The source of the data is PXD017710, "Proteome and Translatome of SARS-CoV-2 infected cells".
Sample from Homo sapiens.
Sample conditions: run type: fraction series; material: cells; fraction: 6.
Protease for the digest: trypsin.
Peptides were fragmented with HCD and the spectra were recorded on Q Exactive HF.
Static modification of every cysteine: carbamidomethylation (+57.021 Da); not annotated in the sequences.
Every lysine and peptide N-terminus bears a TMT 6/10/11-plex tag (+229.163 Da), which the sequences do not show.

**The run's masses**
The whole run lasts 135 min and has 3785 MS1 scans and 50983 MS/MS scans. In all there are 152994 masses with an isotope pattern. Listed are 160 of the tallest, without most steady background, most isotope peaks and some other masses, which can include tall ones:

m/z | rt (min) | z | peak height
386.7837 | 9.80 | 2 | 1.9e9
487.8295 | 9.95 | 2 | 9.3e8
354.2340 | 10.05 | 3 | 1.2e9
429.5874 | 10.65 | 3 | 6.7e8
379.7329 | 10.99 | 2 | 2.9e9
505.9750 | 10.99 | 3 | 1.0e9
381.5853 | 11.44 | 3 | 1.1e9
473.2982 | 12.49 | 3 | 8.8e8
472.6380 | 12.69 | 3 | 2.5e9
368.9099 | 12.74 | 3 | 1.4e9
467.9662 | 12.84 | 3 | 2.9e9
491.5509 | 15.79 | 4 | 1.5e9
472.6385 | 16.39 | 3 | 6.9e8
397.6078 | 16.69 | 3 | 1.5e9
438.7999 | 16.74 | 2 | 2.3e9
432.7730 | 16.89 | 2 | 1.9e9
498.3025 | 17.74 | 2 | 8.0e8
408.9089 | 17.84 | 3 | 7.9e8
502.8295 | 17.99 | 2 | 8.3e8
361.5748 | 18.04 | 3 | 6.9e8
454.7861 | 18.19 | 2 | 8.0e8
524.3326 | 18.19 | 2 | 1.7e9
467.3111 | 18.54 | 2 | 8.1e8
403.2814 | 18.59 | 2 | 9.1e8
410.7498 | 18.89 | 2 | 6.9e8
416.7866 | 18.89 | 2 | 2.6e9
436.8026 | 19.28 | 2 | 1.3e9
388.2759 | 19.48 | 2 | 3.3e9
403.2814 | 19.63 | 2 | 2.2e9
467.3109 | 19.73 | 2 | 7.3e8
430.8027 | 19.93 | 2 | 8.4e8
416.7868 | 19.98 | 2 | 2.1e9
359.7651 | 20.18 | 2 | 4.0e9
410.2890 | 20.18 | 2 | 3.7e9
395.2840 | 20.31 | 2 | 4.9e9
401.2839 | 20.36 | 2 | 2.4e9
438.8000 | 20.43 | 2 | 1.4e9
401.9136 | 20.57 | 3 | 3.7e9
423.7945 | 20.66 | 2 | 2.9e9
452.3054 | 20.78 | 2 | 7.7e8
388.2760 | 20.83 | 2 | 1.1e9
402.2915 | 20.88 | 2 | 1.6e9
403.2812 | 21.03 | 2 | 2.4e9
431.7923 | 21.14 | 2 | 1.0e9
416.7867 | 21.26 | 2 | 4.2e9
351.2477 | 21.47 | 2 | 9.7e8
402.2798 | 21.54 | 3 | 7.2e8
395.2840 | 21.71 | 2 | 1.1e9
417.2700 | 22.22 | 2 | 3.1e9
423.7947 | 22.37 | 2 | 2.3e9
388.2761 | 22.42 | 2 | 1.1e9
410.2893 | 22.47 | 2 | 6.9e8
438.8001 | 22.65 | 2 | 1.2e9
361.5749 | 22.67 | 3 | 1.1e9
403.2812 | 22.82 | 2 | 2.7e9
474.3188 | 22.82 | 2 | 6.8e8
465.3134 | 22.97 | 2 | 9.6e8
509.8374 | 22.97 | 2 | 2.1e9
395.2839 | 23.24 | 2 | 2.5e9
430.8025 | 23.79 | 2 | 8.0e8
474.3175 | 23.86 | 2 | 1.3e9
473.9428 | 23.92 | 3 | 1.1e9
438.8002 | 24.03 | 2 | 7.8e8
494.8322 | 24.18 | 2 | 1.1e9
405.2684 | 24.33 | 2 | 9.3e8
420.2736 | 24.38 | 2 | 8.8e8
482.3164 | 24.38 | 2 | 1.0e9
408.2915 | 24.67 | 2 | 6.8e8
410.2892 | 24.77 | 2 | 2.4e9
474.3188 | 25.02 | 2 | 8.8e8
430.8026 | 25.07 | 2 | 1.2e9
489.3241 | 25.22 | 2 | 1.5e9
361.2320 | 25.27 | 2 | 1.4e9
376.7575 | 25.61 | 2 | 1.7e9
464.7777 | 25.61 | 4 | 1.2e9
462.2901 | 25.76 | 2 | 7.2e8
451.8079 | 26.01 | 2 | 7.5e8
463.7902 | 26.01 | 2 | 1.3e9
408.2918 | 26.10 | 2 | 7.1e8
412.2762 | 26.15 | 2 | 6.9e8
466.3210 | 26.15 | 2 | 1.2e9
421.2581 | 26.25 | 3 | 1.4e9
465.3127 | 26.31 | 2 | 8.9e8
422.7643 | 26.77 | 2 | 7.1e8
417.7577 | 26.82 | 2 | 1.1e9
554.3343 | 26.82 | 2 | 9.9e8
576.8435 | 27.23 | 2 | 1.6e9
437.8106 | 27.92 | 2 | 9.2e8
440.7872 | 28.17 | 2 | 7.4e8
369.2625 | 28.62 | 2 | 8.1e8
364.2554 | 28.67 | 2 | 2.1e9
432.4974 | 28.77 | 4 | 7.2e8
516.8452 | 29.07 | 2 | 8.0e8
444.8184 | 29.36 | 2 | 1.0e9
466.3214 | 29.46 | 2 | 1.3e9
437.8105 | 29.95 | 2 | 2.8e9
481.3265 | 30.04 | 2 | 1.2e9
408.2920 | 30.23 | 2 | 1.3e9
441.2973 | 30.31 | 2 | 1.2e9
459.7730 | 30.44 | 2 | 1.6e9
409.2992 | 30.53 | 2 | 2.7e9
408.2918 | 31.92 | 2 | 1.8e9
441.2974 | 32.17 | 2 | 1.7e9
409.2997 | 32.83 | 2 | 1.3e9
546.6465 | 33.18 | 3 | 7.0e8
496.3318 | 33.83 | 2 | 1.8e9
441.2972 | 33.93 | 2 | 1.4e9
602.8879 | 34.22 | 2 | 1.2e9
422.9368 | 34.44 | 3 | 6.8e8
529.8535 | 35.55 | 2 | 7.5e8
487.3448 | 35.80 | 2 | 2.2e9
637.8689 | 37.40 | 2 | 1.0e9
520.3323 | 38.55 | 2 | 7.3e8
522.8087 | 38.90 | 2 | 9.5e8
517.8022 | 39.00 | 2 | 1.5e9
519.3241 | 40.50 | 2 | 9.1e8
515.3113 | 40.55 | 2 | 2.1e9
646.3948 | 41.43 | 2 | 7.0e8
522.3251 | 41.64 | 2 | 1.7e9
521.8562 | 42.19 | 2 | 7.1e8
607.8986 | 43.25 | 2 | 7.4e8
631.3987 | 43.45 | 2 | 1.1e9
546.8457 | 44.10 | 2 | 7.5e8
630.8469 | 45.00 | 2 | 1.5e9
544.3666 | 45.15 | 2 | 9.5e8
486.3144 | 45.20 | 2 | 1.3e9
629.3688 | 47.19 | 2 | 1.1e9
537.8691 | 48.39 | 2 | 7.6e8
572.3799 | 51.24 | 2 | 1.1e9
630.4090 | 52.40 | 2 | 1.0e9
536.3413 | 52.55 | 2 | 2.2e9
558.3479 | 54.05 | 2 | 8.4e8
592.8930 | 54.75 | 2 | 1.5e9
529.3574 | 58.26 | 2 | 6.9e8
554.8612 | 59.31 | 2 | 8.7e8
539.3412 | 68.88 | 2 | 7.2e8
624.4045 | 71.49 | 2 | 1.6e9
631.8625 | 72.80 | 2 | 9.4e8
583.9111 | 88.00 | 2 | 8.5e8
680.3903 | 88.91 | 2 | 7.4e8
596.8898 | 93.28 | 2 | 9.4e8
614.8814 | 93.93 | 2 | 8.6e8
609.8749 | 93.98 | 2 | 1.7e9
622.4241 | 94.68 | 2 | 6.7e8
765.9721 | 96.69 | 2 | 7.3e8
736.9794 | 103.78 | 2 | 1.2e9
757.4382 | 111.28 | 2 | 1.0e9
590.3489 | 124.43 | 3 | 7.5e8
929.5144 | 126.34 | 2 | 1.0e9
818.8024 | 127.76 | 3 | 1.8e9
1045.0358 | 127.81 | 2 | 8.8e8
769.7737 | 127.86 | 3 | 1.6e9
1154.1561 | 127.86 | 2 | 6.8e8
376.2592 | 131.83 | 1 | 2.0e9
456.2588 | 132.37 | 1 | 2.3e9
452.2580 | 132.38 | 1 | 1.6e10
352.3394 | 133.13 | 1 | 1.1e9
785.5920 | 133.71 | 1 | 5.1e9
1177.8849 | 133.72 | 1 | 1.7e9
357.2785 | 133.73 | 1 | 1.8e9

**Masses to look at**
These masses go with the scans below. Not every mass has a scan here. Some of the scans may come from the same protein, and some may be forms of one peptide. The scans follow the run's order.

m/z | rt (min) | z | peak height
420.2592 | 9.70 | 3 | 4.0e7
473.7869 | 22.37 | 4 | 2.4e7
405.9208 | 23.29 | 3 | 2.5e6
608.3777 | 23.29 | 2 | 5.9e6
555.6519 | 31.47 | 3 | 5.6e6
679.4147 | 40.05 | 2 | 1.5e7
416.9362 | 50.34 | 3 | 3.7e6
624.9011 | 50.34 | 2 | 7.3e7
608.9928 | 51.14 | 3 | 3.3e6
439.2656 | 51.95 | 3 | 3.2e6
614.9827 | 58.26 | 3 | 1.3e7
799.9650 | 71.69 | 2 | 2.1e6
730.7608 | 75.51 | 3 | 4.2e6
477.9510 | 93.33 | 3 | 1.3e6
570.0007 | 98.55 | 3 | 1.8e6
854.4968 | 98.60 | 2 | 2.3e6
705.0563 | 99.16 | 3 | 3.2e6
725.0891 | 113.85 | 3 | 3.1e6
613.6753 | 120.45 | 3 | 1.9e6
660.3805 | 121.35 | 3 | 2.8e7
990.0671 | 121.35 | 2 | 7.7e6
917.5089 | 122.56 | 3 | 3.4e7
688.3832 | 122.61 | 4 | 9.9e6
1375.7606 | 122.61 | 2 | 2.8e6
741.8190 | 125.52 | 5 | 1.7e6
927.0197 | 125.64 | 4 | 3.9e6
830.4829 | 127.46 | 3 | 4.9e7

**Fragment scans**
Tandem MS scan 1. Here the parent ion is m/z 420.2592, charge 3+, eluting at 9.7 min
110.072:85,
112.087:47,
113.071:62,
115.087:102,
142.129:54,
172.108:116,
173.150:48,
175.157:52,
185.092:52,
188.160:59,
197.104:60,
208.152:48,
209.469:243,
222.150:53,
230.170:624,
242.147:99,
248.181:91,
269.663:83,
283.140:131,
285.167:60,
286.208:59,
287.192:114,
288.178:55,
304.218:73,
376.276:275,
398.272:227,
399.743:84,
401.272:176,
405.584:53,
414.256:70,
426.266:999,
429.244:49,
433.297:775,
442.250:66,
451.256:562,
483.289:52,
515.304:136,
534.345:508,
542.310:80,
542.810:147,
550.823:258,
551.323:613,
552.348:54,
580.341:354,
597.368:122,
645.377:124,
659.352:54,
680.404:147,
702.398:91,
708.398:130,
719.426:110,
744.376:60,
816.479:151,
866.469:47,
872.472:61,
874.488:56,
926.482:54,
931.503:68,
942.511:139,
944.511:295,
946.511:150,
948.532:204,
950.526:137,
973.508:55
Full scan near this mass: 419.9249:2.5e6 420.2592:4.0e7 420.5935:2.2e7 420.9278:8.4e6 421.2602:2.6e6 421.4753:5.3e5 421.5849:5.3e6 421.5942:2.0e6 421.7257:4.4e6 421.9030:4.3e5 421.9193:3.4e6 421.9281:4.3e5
Likeliest peptide: GRPGQTGK (99%)
Peak annotations:
* 376.276 = y1
* 433.297 = y2
* 534.345 = y3
* 719.426 = y5
* 816.479 = y6
* 287.192 = b1
* 222.150 = b2++
* 597.368 = b4
* 442.250 = b7++
* 645.377 = y4-NH3
* 702.398 = y5-NH3
* 426.266 = b2-NH3
* 580.341 = b4-NH3
* 708.398 = b5-NH3
* 866.469 = b7-NH3
* 414.256 = prec-H2O+++
* 283.140 = internal-PGQ
* 112.087 = imm. R-NH3
* 230.170 = tag ion

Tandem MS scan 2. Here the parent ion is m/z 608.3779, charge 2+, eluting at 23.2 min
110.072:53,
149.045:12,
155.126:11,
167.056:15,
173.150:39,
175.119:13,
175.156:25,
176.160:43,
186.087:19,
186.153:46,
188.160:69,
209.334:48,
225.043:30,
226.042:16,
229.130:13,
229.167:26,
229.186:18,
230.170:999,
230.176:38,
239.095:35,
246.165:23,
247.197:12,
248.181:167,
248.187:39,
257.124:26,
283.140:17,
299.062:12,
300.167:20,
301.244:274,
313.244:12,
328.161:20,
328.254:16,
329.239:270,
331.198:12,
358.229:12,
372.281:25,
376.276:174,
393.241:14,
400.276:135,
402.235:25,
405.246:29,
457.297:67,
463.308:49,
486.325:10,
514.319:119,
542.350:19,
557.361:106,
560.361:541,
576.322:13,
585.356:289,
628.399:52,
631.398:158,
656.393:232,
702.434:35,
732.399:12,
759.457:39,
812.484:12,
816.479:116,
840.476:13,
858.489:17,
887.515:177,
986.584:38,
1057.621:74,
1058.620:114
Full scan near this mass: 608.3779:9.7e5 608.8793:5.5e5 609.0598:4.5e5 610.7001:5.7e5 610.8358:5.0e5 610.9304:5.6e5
Likeliest peptide: VAGGAAPSK (90%)
Peak annotations:
* 376.276 = y1
* 463.308 = y2
* 560.361 = y3
* 631.398 = y4
* 702.434 = y5
* 759.457 = y6
* 816.479 = y7
* 887.515 = y8
* 329.239 = b1
* 400.276 = b2
* 457.297 = b3
* 514.319 = b4
* 585.356 = b5
* 656.393 = b6
* 840.476 = b8
* 542.350 = y3-H2O
* 301.244 = a1
* 372.281 = a2
* 486.325 = a4
* 557.361 = a5
* 628.399 = a6
* 812.484 = a8
* 186.087 = internal-AGG
* 257.124 = internal-AGGA
* 230.170 = tag ion

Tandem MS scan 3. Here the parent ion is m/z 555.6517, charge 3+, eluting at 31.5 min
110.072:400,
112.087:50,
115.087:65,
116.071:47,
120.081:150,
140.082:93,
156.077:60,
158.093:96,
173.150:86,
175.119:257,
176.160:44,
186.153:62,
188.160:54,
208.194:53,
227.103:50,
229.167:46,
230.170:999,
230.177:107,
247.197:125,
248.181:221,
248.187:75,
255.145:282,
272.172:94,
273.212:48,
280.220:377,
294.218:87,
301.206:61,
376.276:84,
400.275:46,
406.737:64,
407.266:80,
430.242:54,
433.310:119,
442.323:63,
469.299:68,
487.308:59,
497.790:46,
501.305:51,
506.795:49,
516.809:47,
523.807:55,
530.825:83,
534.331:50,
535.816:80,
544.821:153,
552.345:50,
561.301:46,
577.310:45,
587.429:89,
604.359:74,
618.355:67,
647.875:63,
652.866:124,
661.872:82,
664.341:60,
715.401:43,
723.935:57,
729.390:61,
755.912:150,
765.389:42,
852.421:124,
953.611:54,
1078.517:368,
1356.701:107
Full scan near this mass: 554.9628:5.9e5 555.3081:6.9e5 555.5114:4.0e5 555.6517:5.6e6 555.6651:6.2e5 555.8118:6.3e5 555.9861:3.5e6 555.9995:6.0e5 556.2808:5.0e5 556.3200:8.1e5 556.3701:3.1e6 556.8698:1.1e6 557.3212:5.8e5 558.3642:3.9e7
Likeliest peptide: KPESTSFSAPR (99%)
Peak annotations:
* 175.119 = y1
* 272.172 = y2
* 430.242 = y4
* 577.310 = y5
* 664.341 = y6
* 765.389 = y7
* 852.421 = y8
* 1078.517 = y10
* 587.429 = b1
* 294.218 = b1++
* 407.266 = b3++
* 501.305 = b5++
* 544.821 = b6++
* 618.355 = b7++
* 661.872 = b8++
* 158.093 = y1-NH3
* 255.145 = y2-NH3
* 535.816 = b6-H2O++
* 652.866 = b8-H2O++
* 112.087 = imm. R-NH3
* 120.081 = imm. F
* 230.170 = tag ion

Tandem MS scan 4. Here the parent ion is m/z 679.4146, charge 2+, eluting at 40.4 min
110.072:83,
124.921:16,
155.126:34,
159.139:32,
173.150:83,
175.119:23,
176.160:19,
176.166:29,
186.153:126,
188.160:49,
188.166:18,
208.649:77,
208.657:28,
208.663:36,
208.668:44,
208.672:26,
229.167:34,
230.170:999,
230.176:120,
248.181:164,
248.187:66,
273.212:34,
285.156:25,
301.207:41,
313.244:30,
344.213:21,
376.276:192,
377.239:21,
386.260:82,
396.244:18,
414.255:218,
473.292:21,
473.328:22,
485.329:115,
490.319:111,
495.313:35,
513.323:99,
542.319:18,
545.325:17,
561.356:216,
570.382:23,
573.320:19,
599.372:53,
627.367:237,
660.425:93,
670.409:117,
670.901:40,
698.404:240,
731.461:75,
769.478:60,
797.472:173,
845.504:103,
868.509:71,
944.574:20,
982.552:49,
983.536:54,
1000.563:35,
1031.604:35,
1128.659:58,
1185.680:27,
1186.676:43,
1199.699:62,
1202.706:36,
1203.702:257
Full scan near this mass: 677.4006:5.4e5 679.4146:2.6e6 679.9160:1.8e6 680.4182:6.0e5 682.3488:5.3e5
Likeliest peptide: PSVNAVANK (99%)
Peak annotations:
* 376.276 = y1
* 490.319 = y2
* 561.356 = y3
* 660.425 = y4
* 731.461 = y5
* 845.504 = y6
* 944.574 = y7
* 1031.604 = y8
* 414.255 = b2
* 513.323 = b3
* 627.367 = b4
* 698.404 = b5
* 797.472 = b6
* 868.509 = b7
* 982.552 = b8
* 473.292 = y2-NH3
* 396.244 = b2-H2O
* 495.313 = b3-H2O
* 386.260 = a2
* 485.329 = a3
* 599.372 = a4
* 769.478 = a6
* 670.409 = prec-H2O++
* 670.901 = prec-NH3++
* 285.156 = internal-VNA
* 230.170 = tag ion

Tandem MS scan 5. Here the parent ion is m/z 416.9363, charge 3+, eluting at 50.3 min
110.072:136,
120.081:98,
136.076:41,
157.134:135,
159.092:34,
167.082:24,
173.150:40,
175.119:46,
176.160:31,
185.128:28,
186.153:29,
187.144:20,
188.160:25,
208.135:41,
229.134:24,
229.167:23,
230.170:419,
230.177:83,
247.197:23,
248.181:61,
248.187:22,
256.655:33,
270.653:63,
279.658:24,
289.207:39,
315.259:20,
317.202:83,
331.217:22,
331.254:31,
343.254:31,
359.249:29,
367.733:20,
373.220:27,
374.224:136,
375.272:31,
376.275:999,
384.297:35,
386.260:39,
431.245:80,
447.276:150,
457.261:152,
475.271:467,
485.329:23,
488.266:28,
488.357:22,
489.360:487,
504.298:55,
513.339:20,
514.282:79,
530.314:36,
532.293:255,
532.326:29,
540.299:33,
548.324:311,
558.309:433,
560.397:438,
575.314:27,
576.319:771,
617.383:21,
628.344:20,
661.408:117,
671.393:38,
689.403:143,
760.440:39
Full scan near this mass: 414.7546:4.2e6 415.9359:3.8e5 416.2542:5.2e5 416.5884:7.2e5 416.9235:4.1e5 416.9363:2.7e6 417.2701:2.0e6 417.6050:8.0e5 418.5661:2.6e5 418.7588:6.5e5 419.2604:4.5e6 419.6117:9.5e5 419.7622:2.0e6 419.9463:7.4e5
Likeliest peptide: SGTTIALK (99%)
Peak annotations:
* 376.275 = y1
* 489.360 = y2
* 560.397 = y3
* 317.202 = b1
* 374.224 = b2
* 475.271 = b3
* 576.319 = b4
* 689.403 = b5
* 760.440 = b6
* 359.249 = y1-NH3
* 457.261 = b3-H2O
* 558.309 = b4-H2O
* 671.393 = b5-H2O
* 289.207 = a1
* 447.276 = a3
* 548.324 = a4
* 661.408 = a5
* 157.134 = internal-IA-CO
* 185.128 = internal-IA
* 230.170 = tag ion

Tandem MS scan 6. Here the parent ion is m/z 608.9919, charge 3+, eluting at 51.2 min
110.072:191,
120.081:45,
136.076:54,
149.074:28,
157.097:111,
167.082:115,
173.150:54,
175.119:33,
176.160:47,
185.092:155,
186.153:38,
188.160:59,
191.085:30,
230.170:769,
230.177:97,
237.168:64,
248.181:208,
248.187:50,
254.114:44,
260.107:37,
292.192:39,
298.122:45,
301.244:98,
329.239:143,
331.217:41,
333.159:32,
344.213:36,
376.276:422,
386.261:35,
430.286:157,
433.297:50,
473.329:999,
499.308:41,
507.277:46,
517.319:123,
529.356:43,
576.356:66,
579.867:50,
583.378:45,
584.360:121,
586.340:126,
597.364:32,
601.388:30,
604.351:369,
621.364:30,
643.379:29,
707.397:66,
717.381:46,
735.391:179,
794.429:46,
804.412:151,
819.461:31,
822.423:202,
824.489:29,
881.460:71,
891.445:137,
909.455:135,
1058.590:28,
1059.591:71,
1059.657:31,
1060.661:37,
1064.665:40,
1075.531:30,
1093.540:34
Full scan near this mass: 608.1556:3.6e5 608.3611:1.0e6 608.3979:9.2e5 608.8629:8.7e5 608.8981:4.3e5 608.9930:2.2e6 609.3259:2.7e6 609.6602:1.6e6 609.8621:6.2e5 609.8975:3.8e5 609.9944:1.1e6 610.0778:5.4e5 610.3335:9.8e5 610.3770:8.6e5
Likeliest peptide: VTSSMSSPSMQPK (99%)
Peak annotations:
* 376.276 = y1
* 473.329 = y2
* 237.168 = y2++
* 601.388 = y3
* 819.461 = y5
* 329.239 = b1
* 430.286 = b2
* 517.319 = b3
* 604.351 = b4
* 735.391 = b5
* 822.423 = b6
* 909.455 = b7
* 1093.540 = b9
* 583.378 = y3-H2O
* 584.360 = y3-NH3
* 499.308 = b3-H2O
* 586.340 = b4-H2O
* 717.381 = b5-H2O
* 804.412 = b6-H2O
* 891.445 = b7-H2O
* 1075.531 = b9-H2O
* 301.244 = a1
* 576.356 = a4
* 707.397 = a5
* 794.429 = a6
* 881.460 = a7
* 157.097 = internal-SP-CO
* 167.082 = internal-SP-H2O
* 185.092 = internal-SP
* 260.107 = internal-MQ
* 230.170 = tag ion

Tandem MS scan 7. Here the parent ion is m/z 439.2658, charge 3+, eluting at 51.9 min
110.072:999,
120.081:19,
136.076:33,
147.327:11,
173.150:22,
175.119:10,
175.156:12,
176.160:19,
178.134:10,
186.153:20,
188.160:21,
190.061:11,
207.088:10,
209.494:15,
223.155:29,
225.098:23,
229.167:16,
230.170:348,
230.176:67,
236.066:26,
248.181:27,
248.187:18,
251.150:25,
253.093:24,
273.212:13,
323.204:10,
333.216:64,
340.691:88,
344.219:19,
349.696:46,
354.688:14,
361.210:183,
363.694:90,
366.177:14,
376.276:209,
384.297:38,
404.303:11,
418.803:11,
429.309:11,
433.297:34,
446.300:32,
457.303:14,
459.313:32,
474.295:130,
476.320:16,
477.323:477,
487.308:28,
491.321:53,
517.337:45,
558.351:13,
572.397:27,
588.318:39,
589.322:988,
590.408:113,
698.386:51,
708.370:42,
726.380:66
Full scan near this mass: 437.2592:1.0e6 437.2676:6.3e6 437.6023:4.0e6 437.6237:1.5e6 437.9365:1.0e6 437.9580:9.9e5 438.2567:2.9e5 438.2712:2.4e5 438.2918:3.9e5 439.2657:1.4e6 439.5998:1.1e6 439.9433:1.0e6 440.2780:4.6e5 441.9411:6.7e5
Likeliest peptide: MLDHLTK (99%)
Peak annotations:
* 376.276 = y1
* 477.323 = y2
* 590.408 = y3
* 361.210 = b1
* 474.295 = b2
* 589.322 = b3
* 726.380 = b4
* 363.694 = b4++
* 459.313 = y2-H2O
* 572.397 = y3-H2O
* 708.370 = b4-H2O
* 354.688 = b4-H2O++
* 333.216 = a1
* 446.300 = a2
* 698.386 = a4
* 223.155 = internal-HL-CO
* 225.098 = internal-DH-CO
* 251.150 = internal-HL
* 253.093 = internal-DH
* 366.177 = internal-LDH
* 110.072 = imm. H
* 230.170 = tag ion

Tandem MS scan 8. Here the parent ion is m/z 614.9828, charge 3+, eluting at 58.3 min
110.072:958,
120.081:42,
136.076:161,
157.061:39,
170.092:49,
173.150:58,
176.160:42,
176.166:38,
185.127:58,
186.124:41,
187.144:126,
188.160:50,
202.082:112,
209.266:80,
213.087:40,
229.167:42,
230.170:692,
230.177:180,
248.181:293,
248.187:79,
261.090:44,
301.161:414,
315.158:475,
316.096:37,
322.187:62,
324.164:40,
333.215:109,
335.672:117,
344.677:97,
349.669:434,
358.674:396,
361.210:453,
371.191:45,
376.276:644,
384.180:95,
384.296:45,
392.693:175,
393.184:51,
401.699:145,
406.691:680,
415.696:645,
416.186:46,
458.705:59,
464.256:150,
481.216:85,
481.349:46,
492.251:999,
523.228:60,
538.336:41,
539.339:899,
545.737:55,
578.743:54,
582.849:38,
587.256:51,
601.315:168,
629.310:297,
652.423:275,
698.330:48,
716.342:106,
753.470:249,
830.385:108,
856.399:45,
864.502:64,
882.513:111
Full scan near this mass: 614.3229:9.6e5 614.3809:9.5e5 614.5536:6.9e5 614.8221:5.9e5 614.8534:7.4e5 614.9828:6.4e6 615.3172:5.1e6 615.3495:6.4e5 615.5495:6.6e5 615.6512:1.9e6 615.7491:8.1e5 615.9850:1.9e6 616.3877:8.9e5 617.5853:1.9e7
Likeliest peptide: MMHSNMETLYK (99%)
Peak annotations:
* 376.276 = y1
* 539.339 = y2
* 652.423 = y3
* 753.470 = y4
* 882.513 = y5
* 361.210 = b1
* 492.251 = b2
* 629.310 = b3
* 315.158 = b3++
* 716.342 = b4
* 358.674 = b4++
* 830.385 = b5
* 415.696 = b5++
* 481.216 = b6++
* 545.737 = b7++
* 864.502 = y5-H2O
* 698.330 = b4-H2O
* 349.669 = b4-H2O++
* 406.691 = b5-H2O++
* 587.256 = b8-H2O++
* 333.215 = a1
* 464.256 = a2
* 601.315 = a3
* 202.082 = internal-SN
* 261.090 = internal-ME
* 110.072 = imm. H
* 136.076 = imm. Y
* 230.170 = tag ion

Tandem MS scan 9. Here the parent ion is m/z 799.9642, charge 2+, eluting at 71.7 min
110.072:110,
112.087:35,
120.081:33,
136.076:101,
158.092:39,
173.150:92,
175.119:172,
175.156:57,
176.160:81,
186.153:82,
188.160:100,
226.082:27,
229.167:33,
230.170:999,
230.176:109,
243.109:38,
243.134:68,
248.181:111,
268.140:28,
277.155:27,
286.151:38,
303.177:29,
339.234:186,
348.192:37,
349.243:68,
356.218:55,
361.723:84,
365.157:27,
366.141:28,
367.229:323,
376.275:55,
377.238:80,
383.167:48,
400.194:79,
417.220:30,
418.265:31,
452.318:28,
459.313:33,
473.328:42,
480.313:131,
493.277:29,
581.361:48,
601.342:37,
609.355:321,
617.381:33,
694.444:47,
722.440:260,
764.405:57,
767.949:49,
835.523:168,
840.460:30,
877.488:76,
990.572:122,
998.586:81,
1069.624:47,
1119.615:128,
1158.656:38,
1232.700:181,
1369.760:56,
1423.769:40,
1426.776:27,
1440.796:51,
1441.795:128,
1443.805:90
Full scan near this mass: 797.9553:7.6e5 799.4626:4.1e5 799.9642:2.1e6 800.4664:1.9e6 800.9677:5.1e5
Likeliest peptide: HLEIIYAINQR (99%)
Peak annotations:
* 175.119 = y1
* 303.177 = y2
* 417.220 = y3
* 601.342 = y5
* 764.405 = y6
* 877.488 = y7
* 990.572 = y8
* 1119.615 = y9
* 1232.700 = y10
* 367.229 = b1
* 480.313 = b2
* 609.355 = b3
* 722.440 = b4
* 835.523 = b5
* 418.265 = b5++
* 998.586 = b6
* 1069.624 = b7
* 158.092 = y1-NH3
* 286.151 = y2-NH3
* 400.194 = y3-NH3
* 339.234 = a1
* 452.318 = a2
* 581.361 = a3
* 694.444 = a4
* 243.109 = internal-NQ
* 243.134 = internal-LE
* 277.155 = internal-IY
* 348.192 = internal-IYA
* 356.218 = internal-LEI
* 110.072 = imm. H
* 112.087 = imm. R-NH3
* 136.076 = imm. Y
* 230.170 = tag ion

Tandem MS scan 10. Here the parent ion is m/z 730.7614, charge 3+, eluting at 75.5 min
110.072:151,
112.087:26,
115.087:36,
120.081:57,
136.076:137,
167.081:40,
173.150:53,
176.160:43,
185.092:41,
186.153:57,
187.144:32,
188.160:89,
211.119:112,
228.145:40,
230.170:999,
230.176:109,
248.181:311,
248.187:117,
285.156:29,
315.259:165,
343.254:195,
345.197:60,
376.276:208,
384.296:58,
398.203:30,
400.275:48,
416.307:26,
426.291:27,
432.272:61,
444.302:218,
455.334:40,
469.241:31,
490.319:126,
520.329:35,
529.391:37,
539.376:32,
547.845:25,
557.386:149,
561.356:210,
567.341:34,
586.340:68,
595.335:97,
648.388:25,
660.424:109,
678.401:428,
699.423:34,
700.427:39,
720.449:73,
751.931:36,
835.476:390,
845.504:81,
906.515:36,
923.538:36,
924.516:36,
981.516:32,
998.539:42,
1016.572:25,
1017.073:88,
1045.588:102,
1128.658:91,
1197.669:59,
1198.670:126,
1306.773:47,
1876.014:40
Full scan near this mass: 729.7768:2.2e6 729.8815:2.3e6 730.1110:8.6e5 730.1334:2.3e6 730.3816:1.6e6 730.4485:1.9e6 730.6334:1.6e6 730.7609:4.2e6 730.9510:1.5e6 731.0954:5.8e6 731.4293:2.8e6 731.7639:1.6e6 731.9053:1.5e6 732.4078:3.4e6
Compared with scan 4, this peptide measures about 832.45 Da heavier. Recurring here: that scan's y1, y2, y3, y4 and y6.
Likeliest peptide: LTIYDARPSVNAVANK (99%)
Peak annotations:
* 376.276 = y1
* 490.319 = y2
* 561.356 = y3
* 660.424 = y4
* 845.504 = y6
* 1128.658 = y9
* 678.401 = y11++
* 924.516 = y15++
* 343.254 = b1
* 444.302 = b2
* 557.386 = b3
* 720.449 = b4
* 835.476 = b5
* 906.515 = b6
* 426.291 = b2-H2O
* 539.376 = b3-H2O
* 1045.588 = b7-NH3
* 315.259 = a1
* 416.307 = a2
* 529.391 = a3
* 167.081 = internal-PS-H2O
* 185.092 = internal-PS
* 228.145 = internal-AR
* 285.156 = internal-VNA
* 398.203 = internal-PSVN
* 469.241 = internal-PSVNA
* 112.087 = imm. R-NH3
* 136.076 = imm. Y
* 230.170 = tag ion

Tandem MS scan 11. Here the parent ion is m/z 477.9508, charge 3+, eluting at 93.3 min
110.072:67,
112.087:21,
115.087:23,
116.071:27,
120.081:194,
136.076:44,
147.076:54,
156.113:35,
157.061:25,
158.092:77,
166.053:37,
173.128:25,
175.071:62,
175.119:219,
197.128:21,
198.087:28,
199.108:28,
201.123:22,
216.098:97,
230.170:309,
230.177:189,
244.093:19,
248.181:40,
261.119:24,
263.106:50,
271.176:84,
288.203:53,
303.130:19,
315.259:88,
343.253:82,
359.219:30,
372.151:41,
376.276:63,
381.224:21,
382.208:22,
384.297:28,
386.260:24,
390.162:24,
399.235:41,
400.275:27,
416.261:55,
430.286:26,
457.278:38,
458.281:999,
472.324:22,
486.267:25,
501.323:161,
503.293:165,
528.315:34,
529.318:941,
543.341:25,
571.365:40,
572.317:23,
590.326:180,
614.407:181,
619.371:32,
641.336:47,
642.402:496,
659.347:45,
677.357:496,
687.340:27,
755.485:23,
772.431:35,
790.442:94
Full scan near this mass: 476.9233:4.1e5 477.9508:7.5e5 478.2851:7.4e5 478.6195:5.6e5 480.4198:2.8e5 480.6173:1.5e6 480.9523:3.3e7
Likeliest peptide: IDALLSSSQIR (99%)
Peak annotations:
* 175.119 = y1
* 288.203 = y2
* 416.261 = y3
* 503.293 = y4
* 590.326 = y5
* 677.357 = y6
* 790.442 = y7
* 343.253 = b1
* 458.281 = b2
* 529.318 = b3
* 642.402 = b4
* 755.485 = b5
* 158.092 = y1-NH3
* 271.176 = y2-NH3
* 399.235 = y3-NH3
* 486.267 = y4-NH3
* 572.317 = y5-H2O
* 659.347 = y6-H2O
* 772.431 = y7-H2O
* 315.259 = a1
* 430.286 = a2
* 501.323 = a3
* 614.407 = a4
* 147.076 = internal-SS-CO
* 157.061 = internal-SS-H2O
* 173.128 = internal-LS-CO
* 175.071 = internal-SS
* 198.087 = internal-SQ-H2O
* 201.123 = internal-LS
* 216.098 = internal-SQ
* 303.130 = internal-SSQ
* 390.162 = internal-SSSQ
* 112.087 = imm. R-NH3
* 230.170 = tag ion

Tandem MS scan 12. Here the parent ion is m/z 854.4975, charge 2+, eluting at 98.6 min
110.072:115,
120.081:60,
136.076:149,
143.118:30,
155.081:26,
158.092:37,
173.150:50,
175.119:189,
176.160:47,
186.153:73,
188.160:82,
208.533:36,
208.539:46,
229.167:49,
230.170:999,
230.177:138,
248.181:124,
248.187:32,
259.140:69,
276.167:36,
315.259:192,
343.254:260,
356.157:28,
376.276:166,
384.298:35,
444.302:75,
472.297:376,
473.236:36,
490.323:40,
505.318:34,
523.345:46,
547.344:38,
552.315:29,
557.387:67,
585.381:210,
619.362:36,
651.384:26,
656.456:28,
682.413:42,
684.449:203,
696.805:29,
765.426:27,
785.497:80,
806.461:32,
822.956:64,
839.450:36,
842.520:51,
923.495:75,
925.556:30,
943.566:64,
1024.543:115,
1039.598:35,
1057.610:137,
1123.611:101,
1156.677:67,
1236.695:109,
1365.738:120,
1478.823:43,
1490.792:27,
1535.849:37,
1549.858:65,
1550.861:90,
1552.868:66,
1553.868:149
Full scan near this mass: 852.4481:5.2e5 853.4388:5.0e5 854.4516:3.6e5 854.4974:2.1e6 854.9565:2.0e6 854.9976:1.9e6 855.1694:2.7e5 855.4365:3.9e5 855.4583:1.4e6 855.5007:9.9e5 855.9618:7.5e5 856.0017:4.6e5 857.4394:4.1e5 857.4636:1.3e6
Likeliest peptide: LELVTGTNVYITR (99%)
Peak annotations:
* 175.119 = y1
* 276.167 = y2
* 552.315 = y4
* 651.384 = y5
* 765.426 = y6
* 923.495 = y8
* 1024.543 = y9
* 1123.611 = y10
* 1236.695 = y11
* 1365.738 = y12
* 343.254 = b1
* 472.297 = b2
* 585.381 = b3
* 684.449 = b4
* 785.497 = b5
* 842.520 = b6
* 943.566 = b7
* 1057.610 = b8
* 1156.677 = b9
* 158.092 = y1-NH3
* 259.140 = y2-NH3
* 925.556 = b7-H2O
* 1039.598 = b8-H2O
* 315.259 = a1
* 444.302 = a2
* 557.387 = a3
* 656.456 = a4
* 136.076 = imm. Y
* 230.170 = tag ion

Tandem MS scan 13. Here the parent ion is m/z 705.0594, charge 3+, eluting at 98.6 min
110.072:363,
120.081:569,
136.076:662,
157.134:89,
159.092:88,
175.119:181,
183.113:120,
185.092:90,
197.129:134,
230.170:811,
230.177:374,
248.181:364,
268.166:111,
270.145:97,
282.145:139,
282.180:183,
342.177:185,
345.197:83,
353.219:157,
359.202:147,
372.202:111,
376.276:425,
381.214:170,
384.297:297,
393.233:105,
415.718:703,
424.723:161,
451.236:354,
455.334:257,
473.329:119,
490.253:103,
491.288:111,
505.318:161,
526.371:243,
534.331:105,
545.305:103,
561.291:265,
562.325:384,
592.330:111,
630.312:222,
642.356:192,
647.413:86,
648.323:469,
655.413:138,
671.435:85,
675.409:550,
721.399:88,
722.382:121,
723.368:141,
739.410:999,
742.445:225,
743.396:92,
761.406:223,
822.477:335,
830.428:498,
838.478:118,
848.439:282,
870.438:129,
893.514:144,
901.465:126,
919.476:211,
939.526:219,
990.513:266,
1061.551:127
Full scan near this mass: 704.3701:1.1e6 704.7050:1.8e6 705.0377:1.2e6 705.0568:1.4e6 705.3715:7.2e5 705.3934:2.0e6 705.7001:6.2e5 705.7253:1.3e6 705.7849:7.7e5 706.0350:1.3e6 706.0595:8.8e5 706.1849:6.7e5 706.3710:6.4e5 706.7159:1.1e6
Likeliest peptide: EMASLSAAAITVPPSVPSR (99%)
Peak annotations:
* 175.119 = y1
* 359.202 = y3
* 545.305 = y5
* 642.356 = y6
* 739.410 = y7
* 838.478 = y8
* 939.526 = y9
* 562.325 = y11++
* 490.253 = b2
* 561.291 = b3
* 648.323 = b4
* 761.406 = b5
* 848.439 = b6
* 919.476 = b7
* 990.513 = b8
* 1061.551 = b9
* 342.177 = y3-NH3
* 721.399 = y7-H2O
* 722.382 = y7-NH3
* 630.312 = b4-H2O
* 743.396 = b5-H2O
* 830.428 = b6-H2O
* 901.465 = b7-H2O
* 282.145 = internal-PPS
* 381.214 = internal-VPPS
* 230.170 = tag ion

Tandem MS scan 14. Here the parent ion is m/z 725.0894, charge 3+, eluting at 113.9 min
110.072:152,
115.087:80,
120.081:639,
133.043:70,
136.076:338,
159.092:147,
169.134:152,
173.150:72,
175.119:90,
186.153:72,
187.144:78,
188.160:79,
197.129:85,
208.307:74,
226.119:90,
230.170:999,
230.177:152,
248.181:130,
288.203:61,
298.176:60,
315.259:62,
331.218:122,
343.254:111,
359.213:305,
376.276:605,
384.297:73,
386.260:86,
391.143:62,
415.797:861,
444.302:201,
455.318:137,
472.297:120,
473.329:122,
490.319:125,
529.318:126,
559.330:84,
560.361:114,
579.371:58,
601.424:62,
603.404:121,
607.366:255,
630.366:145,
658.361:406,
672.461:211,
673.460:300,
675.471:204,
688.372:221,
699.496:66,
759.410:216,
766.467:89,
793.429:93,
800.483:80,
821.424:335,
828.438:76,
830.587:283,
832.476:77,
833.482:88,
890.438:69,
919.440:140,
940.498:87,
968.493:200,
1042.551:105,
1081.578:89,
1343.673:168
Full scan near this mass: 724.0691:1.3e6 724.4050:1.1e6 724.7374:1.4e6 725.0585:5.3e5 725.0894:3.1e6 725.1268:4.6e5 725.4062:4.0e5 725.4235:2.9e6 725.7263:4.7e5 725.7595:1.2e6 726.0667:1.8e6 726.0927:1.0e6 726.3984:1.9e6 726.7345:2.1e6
Likeliest peptide: ELGEYFLFDPKK (99%)
Peak annotations:
* 376.276 = y1
* 830.587 = y3
* 415.797 = y3++
* 359.213 = b1
* 472.297 = b2
* 529.318 = b3
* 658.361 = b4
* 821.424 = b5
* 968.493 = b6
* 1081.578 = b7
* 1343.673 = b9
* 331.218 = a1
* 444.302 = a2
* 630.366 = a4
* 793.429 = a5
* 940.498 = a6
* 455.318 = internal-PK
* 120.081 = imm. F
* 136.076 = imm. Y
* 230.170 = tag ion

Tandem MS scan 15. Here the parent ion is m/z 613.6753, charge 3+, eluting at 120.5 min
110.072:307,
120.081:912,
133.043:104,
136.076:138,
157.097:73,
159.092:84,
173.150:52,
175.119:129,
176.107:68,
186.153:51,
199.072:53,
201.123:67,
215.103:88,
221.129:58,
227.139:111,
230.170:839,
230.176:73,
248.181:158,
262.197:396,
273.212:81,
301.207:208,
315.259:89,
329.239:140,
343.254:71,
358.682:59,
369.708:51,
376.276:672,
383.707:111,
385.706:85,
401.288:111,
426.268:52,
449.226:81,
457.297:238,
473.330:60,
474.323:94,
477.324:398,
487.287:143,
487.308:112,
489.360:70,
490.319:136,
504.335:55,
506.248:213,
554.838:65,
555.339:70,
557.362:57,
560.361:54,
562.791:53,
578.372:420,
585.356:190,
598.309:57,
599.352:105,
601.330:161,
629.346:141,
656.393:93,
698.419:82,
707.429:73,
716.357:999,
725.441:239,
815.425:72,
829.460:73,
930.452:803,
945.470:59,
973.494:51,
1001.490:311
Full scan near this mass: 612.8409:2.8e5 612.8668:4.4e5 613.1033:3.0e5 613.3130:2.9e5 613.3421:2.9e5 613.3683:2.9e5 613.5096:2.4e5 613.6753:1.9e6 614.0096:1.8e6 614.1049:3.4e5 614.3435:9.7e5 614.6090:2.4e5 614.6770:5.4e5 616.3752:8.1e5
Likeliest peptide: AWNDVDALFTTK (99%)
Peak annotations:
* 376.276 = y1
* 477.324 = y2
* 578.372 = y3
* 725.441 = y4
* 301.207 = b1
* 487.287 = b2
* 601.330 = b3
* 716.357 = b4
* 815.425 = b5
* 930.452 = b6
* 1001.490 = b7
* 560.361 = y3-H2O
* 707.429 = y4-H2O
* 273.212 = a1
* 973.494 = a7
* 215.103 = internal-DV
* 120.081 = imm. F
* 159.092 = imm. W
* 230.170 = tag ion

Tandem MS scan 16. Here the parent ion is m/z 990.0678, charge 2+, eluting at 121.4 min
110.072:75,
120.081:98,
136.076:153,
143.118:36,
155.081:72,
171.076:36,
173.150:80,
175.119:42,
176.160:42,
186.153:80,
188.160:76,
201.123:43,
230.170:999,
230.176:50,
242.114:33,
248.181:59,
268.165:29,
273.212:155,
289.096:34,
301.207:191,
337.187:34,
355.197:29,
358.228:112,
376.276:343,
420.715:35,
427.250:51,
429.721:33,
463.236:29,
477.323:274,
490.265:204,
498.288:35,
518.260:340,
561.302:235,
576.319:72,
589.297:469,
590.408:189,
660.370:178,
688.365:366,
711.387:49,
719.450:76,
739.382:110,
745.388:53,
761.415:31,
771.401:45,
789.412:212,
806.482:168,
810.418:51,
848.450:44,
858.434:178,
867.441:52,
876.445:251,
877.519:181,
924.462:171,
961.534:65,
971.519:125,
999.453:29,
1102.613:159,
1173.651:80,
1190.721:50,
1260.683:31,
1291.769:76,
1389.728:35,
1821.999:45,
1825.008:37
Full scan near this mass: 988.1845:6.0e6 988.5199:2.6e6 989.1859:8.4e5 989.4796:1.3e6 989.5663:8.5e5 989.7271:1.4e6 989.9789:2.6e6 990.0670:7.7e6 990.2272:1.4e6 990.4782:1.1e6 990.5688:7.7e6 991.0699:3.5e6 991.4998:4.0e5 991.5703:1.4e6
Likeliest peptide: AGCAVTSLLASELTK (99%)
Peak annotations:
* 376.276 = y1
* 477.323 = y2
* 590.408 = y3
* 719.450 = y4
* 806.482 = y5
* 877.519 = y6
* 1190.721 = y9
* 1291.769 = y10
* 301.207 = b1
* 358.228 = b2
* 518.260 = b3
* 589.297 = b4
* 688.365 = b5
* 789.412 = b6
* 876.445 = b7
* 1102.613 = b9
* 1173.651 = b10
* 1260.683 = b11
* 1389.728 = b12
* 771.401 = b6-H2O
* 858.434 = b7-H2O
* 971.519 = b8-H2O
* 273.212 = a1
* 490.265 = a3
* 561.302 = a4
* 660.370 = a5
* 761.415 = a6
* 848.450 = a7
* 201.123 = internal-VT
* 289.096 = internal-GCA
* 230.170 = tag ion

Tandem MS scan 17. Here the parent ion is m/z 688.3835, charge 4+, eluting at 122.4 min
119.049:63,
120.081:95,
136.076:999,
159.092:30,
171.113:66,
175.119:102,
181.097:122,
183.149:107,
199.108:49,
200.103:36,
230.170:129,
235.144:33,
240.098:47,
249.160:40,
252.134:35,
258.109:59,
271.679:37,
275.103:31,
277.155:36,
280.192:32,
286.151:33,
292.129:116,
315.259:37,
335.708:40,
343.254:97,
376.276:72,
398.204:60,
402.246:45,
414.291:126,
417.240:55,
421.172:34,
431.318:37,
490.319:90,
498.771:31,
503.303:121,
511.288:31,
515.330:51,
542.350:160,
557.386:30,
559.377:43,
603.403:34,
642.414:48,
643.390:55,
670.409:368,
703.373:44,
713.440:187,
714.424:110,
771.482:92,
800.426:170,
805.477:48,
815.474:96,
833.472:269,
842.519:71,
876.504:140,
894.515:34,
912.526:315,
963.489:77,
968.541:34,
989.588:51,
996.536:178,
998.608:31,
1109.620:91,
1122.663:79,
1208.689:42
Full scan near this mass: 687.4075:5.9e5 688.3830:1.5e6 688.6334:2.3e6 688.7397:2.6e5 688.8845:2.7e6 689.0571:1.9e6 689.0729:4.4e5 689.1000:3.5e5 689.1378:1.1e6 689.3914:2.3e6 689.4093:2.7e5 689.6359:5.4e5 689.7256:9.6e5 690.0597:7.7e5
Likeliest peptide: LAQQYYLVYQEPIPTAQLVQR (99%)
Peak annotations:
* 175.119 = y1
* 402.246 = y3
* 515.330 = y4
* 643.390 = y5
* 714.424 = y6
* 815.474 = y7
* 912.526 = y8
* 1122.663 = y10
* 343.254 = b1
* 414.291 = b2
* 542.350 = b3
* 670.409 = b4
* 833.472 = b5
* 996.536 = b6
* 1109.620 = b7
* 1208.689 = b8
* 286.151 = y2-NH3
* 894.515 = y8-H2O
* 315.259 = a1
* 642.414 = a4
* 805.477 = a5
* 968.541 = a6
* 171.113 = internal-PT-CO
* 181.097 = internal-PT-H2O
* 199.108 = internal-PT
* 200.103 = internal-AQ
* 240.098 = internal-QE-H2O
* 249.160 = internal-YL-CO
* 258.109 = internal-QE
* 277.155 = internal-YL
* 292.129 = internal-QY
* 398.204 = internal-PTAQ
* 421.172 = internal-YQE
* 511.288 = internal-PTAQL
* 136.076 = imm. Y
* 230.170 = tag ion
Likely interfering peptide: SSVPLYLIYPSVENVR (3+), giving b3 503.303, y6 703.373, b5 713.440, y7 800.426, b6 876.504, y8 963.489, b7 989.588

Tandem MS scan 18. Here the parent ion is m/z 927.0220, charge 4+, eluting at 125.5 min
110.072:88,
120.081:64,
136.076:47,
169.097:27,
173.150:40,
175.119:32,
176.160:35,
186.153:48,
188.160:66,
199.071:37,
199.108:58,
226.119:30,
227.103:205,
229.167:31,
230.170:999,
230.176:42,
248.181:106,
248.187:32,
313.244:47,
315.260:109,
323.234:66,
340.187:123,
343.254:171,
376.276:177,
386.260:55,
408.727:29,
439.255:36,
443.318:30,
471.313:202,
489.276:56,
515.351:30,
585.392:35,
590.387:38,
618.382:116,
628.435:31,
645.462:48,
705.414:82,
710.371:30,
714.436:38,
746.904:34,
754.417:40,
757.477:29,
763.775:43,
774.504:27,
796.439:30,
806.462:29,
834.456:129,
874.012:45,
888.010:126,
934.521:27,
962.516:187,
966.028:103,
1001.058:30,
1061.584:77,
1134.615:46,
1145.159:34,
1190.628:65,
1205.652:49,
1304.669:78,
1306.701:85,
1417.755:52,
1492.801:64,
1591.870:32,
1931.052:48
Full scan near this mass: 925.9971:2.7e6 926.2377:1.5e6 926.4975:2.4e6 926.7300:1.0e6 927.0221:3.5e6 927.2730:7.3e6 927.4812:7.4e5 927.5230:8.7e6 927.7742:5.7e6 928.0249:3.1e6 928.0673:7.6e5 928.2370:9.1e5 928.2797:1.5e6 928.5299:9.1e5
Likeliest peptide: LQFSEQVENIKPEIVSVTAACEELRK (99%)
Peak annotations:
* 376.276 = y1
* 645.462 = y3
* 323.234 = y3++
* 774.504 = y4
* 1134.615 = y7
* 1205.652 = y8
* 1306.701 = y9
* 1492.801 = y11
* 746.904 = y11++
* 1591.870 = y12
* 796.439 = y12++
* 1931.052 = y15
* 966.028 = y15++
* 343.254 = b1
* 471.313 = b2
* 618.382 = b3
* 705.414 = b4
* 834.456 = b5
* 962.516 = b6
* 1061.584 = b7
* 1190.628 = b8
* 1304.669 = b9
* 1417.755 = b10
* 888.010 = b11++
* 1001.058 = b13++
* 515.351 = y2-NH3
* 628.435 = y3-NH3
* 757.477 = y4-NH3
* 315.260 = a1
* 443.318 = a2
* 590.387 = a3
* 806.462 = a5
* 934.521 = a6
* 199.108 = internal-PE-CO
* 227.103 = internal-PE
* 340.187 = internal-PEI
* 439.255 = internal-PEIV
* 585.392 = internal-NIK
* 714.436 = internal-ENIK
* 120.081 = imm. F
* 230.170 = tag ion

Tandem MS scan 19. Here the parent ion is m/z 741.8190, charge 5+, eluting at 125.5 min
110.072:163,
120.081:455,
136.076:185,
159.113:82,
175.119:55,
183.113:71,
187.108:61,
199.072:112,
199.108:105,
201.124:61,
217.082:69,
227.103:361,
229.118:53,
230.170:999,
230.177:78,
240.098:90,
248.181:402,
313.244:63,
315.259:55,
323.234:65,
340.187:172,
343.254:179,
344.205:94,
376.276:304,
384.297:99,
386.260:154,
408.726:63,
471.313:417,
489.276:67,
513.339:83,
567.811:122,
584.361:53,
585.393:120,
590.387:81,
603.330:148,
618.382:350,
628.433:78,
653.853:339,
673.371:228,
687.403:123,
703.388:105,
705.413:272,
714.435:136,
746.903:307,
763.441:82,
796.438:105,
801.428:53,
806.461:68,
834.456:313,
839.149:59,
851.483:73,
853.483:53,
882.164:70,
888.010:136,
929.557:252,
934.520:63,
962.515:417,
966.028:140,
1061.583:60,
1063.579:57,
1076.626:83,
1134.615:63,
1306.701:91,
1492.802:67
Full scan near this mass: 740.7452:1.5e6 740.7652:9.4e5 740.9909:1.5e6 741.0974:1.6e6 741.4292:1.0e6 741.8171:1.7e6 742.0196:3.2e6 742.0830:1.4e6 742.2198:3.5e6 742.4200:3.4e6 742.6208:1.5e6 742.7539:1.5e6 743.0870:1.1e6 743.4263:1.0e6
Same neutral mass as scan 18, in a different charge state and at about the same time. The peaks in common include scan 18's y1, y3++, y7, y9, y11, y11++, y12++ and y15++.
Likeliest peptide: LQFSEQVENIKPEIVSVTAACEELRK (99%)
Peak annotations:
* 376.276 = y1
* 323.234 = y3++
* 1063.579 = y6
* 1134.615 = y7
* 567.811 = y7++
* 603.330 = y8++
* 1306.701 = y9
* 653.853 = y9++
* 703.388 = y10++
* 1492.802 = y11
* 746.903 = y11++
* 796.438 = y12++
* 966.028 = y15++
* 763.441 = y16+++
* 839.149 = y18+++
* 882.164 = y19+++
* 673.371 = y25^5
* 343.254 = b1
* 471.313 = b2
* 618.382 = b3
* 705.413 = b4
* 834.456 = b5
* 962.515 = b6
* 1061.583 = b7
* 888.010 = b11++
* 628.433 = y3-NH3
* 687.403 = b4-H2O
* 315.259 = a1
* 590.387 = a3
* 806.461 = a5
* 934.520 = a6
* 159.113 = internal-VS-CO
* 183.113 = internal-VT-H2O
* 187.108 = internal-VS
* 199.072 = internal-SE-H2O
* 199.108 = internal-PE-CO
* 201.124 = internal-VT
* 217.082 = internal-SE
* 227.103 = internal-PE
* 229.118 = internal-VE
* 340.187 = internal-PEI
* 584.361 = internal-KPE
* 585.393 = internal-NIK
* 714.435 = internal-ENIK
* 120.081 = imm. F
* 230.170 = tag ion

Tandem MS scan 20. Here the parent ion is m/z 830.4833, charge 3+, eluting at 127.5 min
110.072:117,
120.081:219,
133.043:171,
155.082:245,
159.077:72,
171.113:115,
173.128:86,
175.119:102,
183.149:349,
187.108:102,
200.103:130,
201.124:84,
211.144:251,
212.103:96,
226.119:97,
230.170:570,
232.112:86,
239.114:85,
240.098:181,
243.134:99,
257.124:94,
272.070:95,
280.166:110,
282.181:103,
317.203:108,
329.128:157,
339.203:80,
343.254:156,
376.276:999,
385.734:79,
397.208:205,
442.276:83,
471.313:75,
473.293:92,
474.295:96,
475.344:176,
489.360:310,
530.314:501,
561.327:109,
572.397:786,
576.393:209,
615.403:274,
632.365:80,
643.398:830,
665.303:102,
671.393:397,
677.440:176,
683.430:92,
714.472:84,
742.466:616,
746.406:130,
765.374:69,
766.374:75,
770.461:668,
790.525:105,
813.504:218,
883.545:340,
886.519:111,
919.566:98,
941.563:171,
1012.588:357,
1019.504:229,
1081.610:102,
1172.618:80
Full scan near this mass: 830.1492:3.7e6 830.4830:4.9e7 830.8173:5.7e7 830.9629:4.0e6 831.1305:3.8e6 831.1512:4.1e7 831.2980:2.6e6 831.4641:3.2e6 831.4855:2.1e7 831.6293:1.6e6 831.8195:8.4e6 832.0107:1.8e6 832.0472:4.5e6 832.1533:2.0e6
Likeliest peptide: LQAEVLECVSLVELTSLK (99%)
Peak annotations:
* 376.276 = y1
* 489.360 = y2
* 576.393 = y3
* 677.440 = y4
* 790.525 = y5
* 919.566 = y6
* 343.254 = b1
* 471.313 = b2
* 671.393 = b4
* 770.461 = b5
* 883.545 = b6
* 1012.588 = b7
* 1172.618 = b8
* 643.398 = a4
* 742.466 = a5
* 133.043 = imm. C(cam)
* 230.170 = tag ion

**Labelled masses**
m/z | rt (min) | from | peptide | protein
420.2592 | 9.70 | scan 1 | GRPGQTGK | PPFIA1
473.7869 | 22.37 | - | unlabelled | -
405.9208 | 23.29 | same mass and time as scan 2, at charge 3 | VAGGAAPSK | -
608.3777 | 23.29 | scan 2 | VAGGAAPSK | -
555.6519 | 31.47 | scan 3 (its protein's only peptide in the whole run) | KPESTSFSAPR | HAUS8 (rests on one peptide)
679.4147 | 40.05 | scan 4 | PSVNAVANK | MTM1 (or a close relative)
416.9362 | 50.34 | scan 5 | SGTTIALK | DIAPH1
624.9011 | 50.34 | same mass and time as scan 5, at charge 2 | SGTTIALK | DIAPH1
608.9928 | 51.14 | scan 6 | VTSSMSSPSMQPK | PPFIA1
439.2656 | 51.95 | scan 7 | MLDHLTK | PPFIA1 (or a close relative)
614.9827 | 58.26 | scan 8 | MMHSNMETLYK | DIAPH1
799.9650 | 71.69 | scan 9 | HLEIIYAINQR | PYGB
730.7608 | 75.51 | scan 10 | LTIYDARPSVNAVANK | MTM1
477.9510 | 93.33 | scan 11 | IDALLSSSQIR | VIPAS39
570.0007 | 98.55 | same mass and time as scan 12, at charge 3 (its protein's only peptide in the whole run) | LELVTGTNVYITR | NACC1 (rests on one peptide)
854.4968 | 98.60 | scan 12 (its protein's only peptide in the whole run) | LELVTGTNVYITR | NACC1 (rests on one peptide)
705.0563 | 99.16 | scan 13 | EMASLSAAAITVPPSVPSR | DIAPH1
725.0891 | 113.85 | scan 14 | ELGEYFLFDPKK | DIAPH1
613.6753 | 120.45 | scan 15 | AWNDVDALFTTK | VIPAS39
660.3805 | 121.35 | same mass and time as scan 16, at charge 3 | AGCAVTSLLASELTK | DIAPH1
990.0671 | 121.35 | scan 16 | AGCAVTSLLASELTK | DIAPH1
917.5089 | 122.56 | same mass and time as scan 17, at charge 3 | LAQQYYLVYQEPIPTAQLVQR | PSMA2
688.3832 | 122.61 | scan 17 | LAQQYYLVYQEPIPTAQLVQR | PSMA2
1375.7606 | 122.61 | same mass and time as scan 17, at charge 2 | LAQQYYLVYQEPIPTAQLVQR | PSMA2
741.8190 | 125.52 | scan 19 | LQFSEQVENIKPEIVSVTAACEELRK | DIAPH1
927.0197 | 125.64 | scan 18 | LQFSEQVENIKPEIVSVTAACEELRK | DIAPH1
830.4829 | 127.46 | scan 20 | LQAEVLECVSLVELTSLK | APRT

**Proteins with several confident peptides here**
- Scans 1, 6 and 7: 3 peptides of Liprin-alpha-1 (PPFIA1, Q13136). These scans cover residues 817-824, 993-999 and 1166-1178 of its 1202 residues. 1 of the peptides could also come from a close relative.
- Scans 4 and 10: 2 peptides of Myotubularin (MTM1, Q13496). These scans cover residues 274-289 of its 603 residues. 1 of the peptides could also come from a close relative.
- Scans 5, 8, 13, 14, 16, 18 and 19: 6 peptides of Protein diaphanous homolog 1 (DIAPH1, O60610). These scans cover residues 304-311, 561-579, 944-969, 1106-1128 and 1225-1239 of its 1272 residues.
- Scans 11 and 15: 2 peptides of Spermatogenesis-defective protein 39 homolog (VIPAS39, Q9H9C1). These scans cover residues 382-393 and 480-490 of its 493 residues.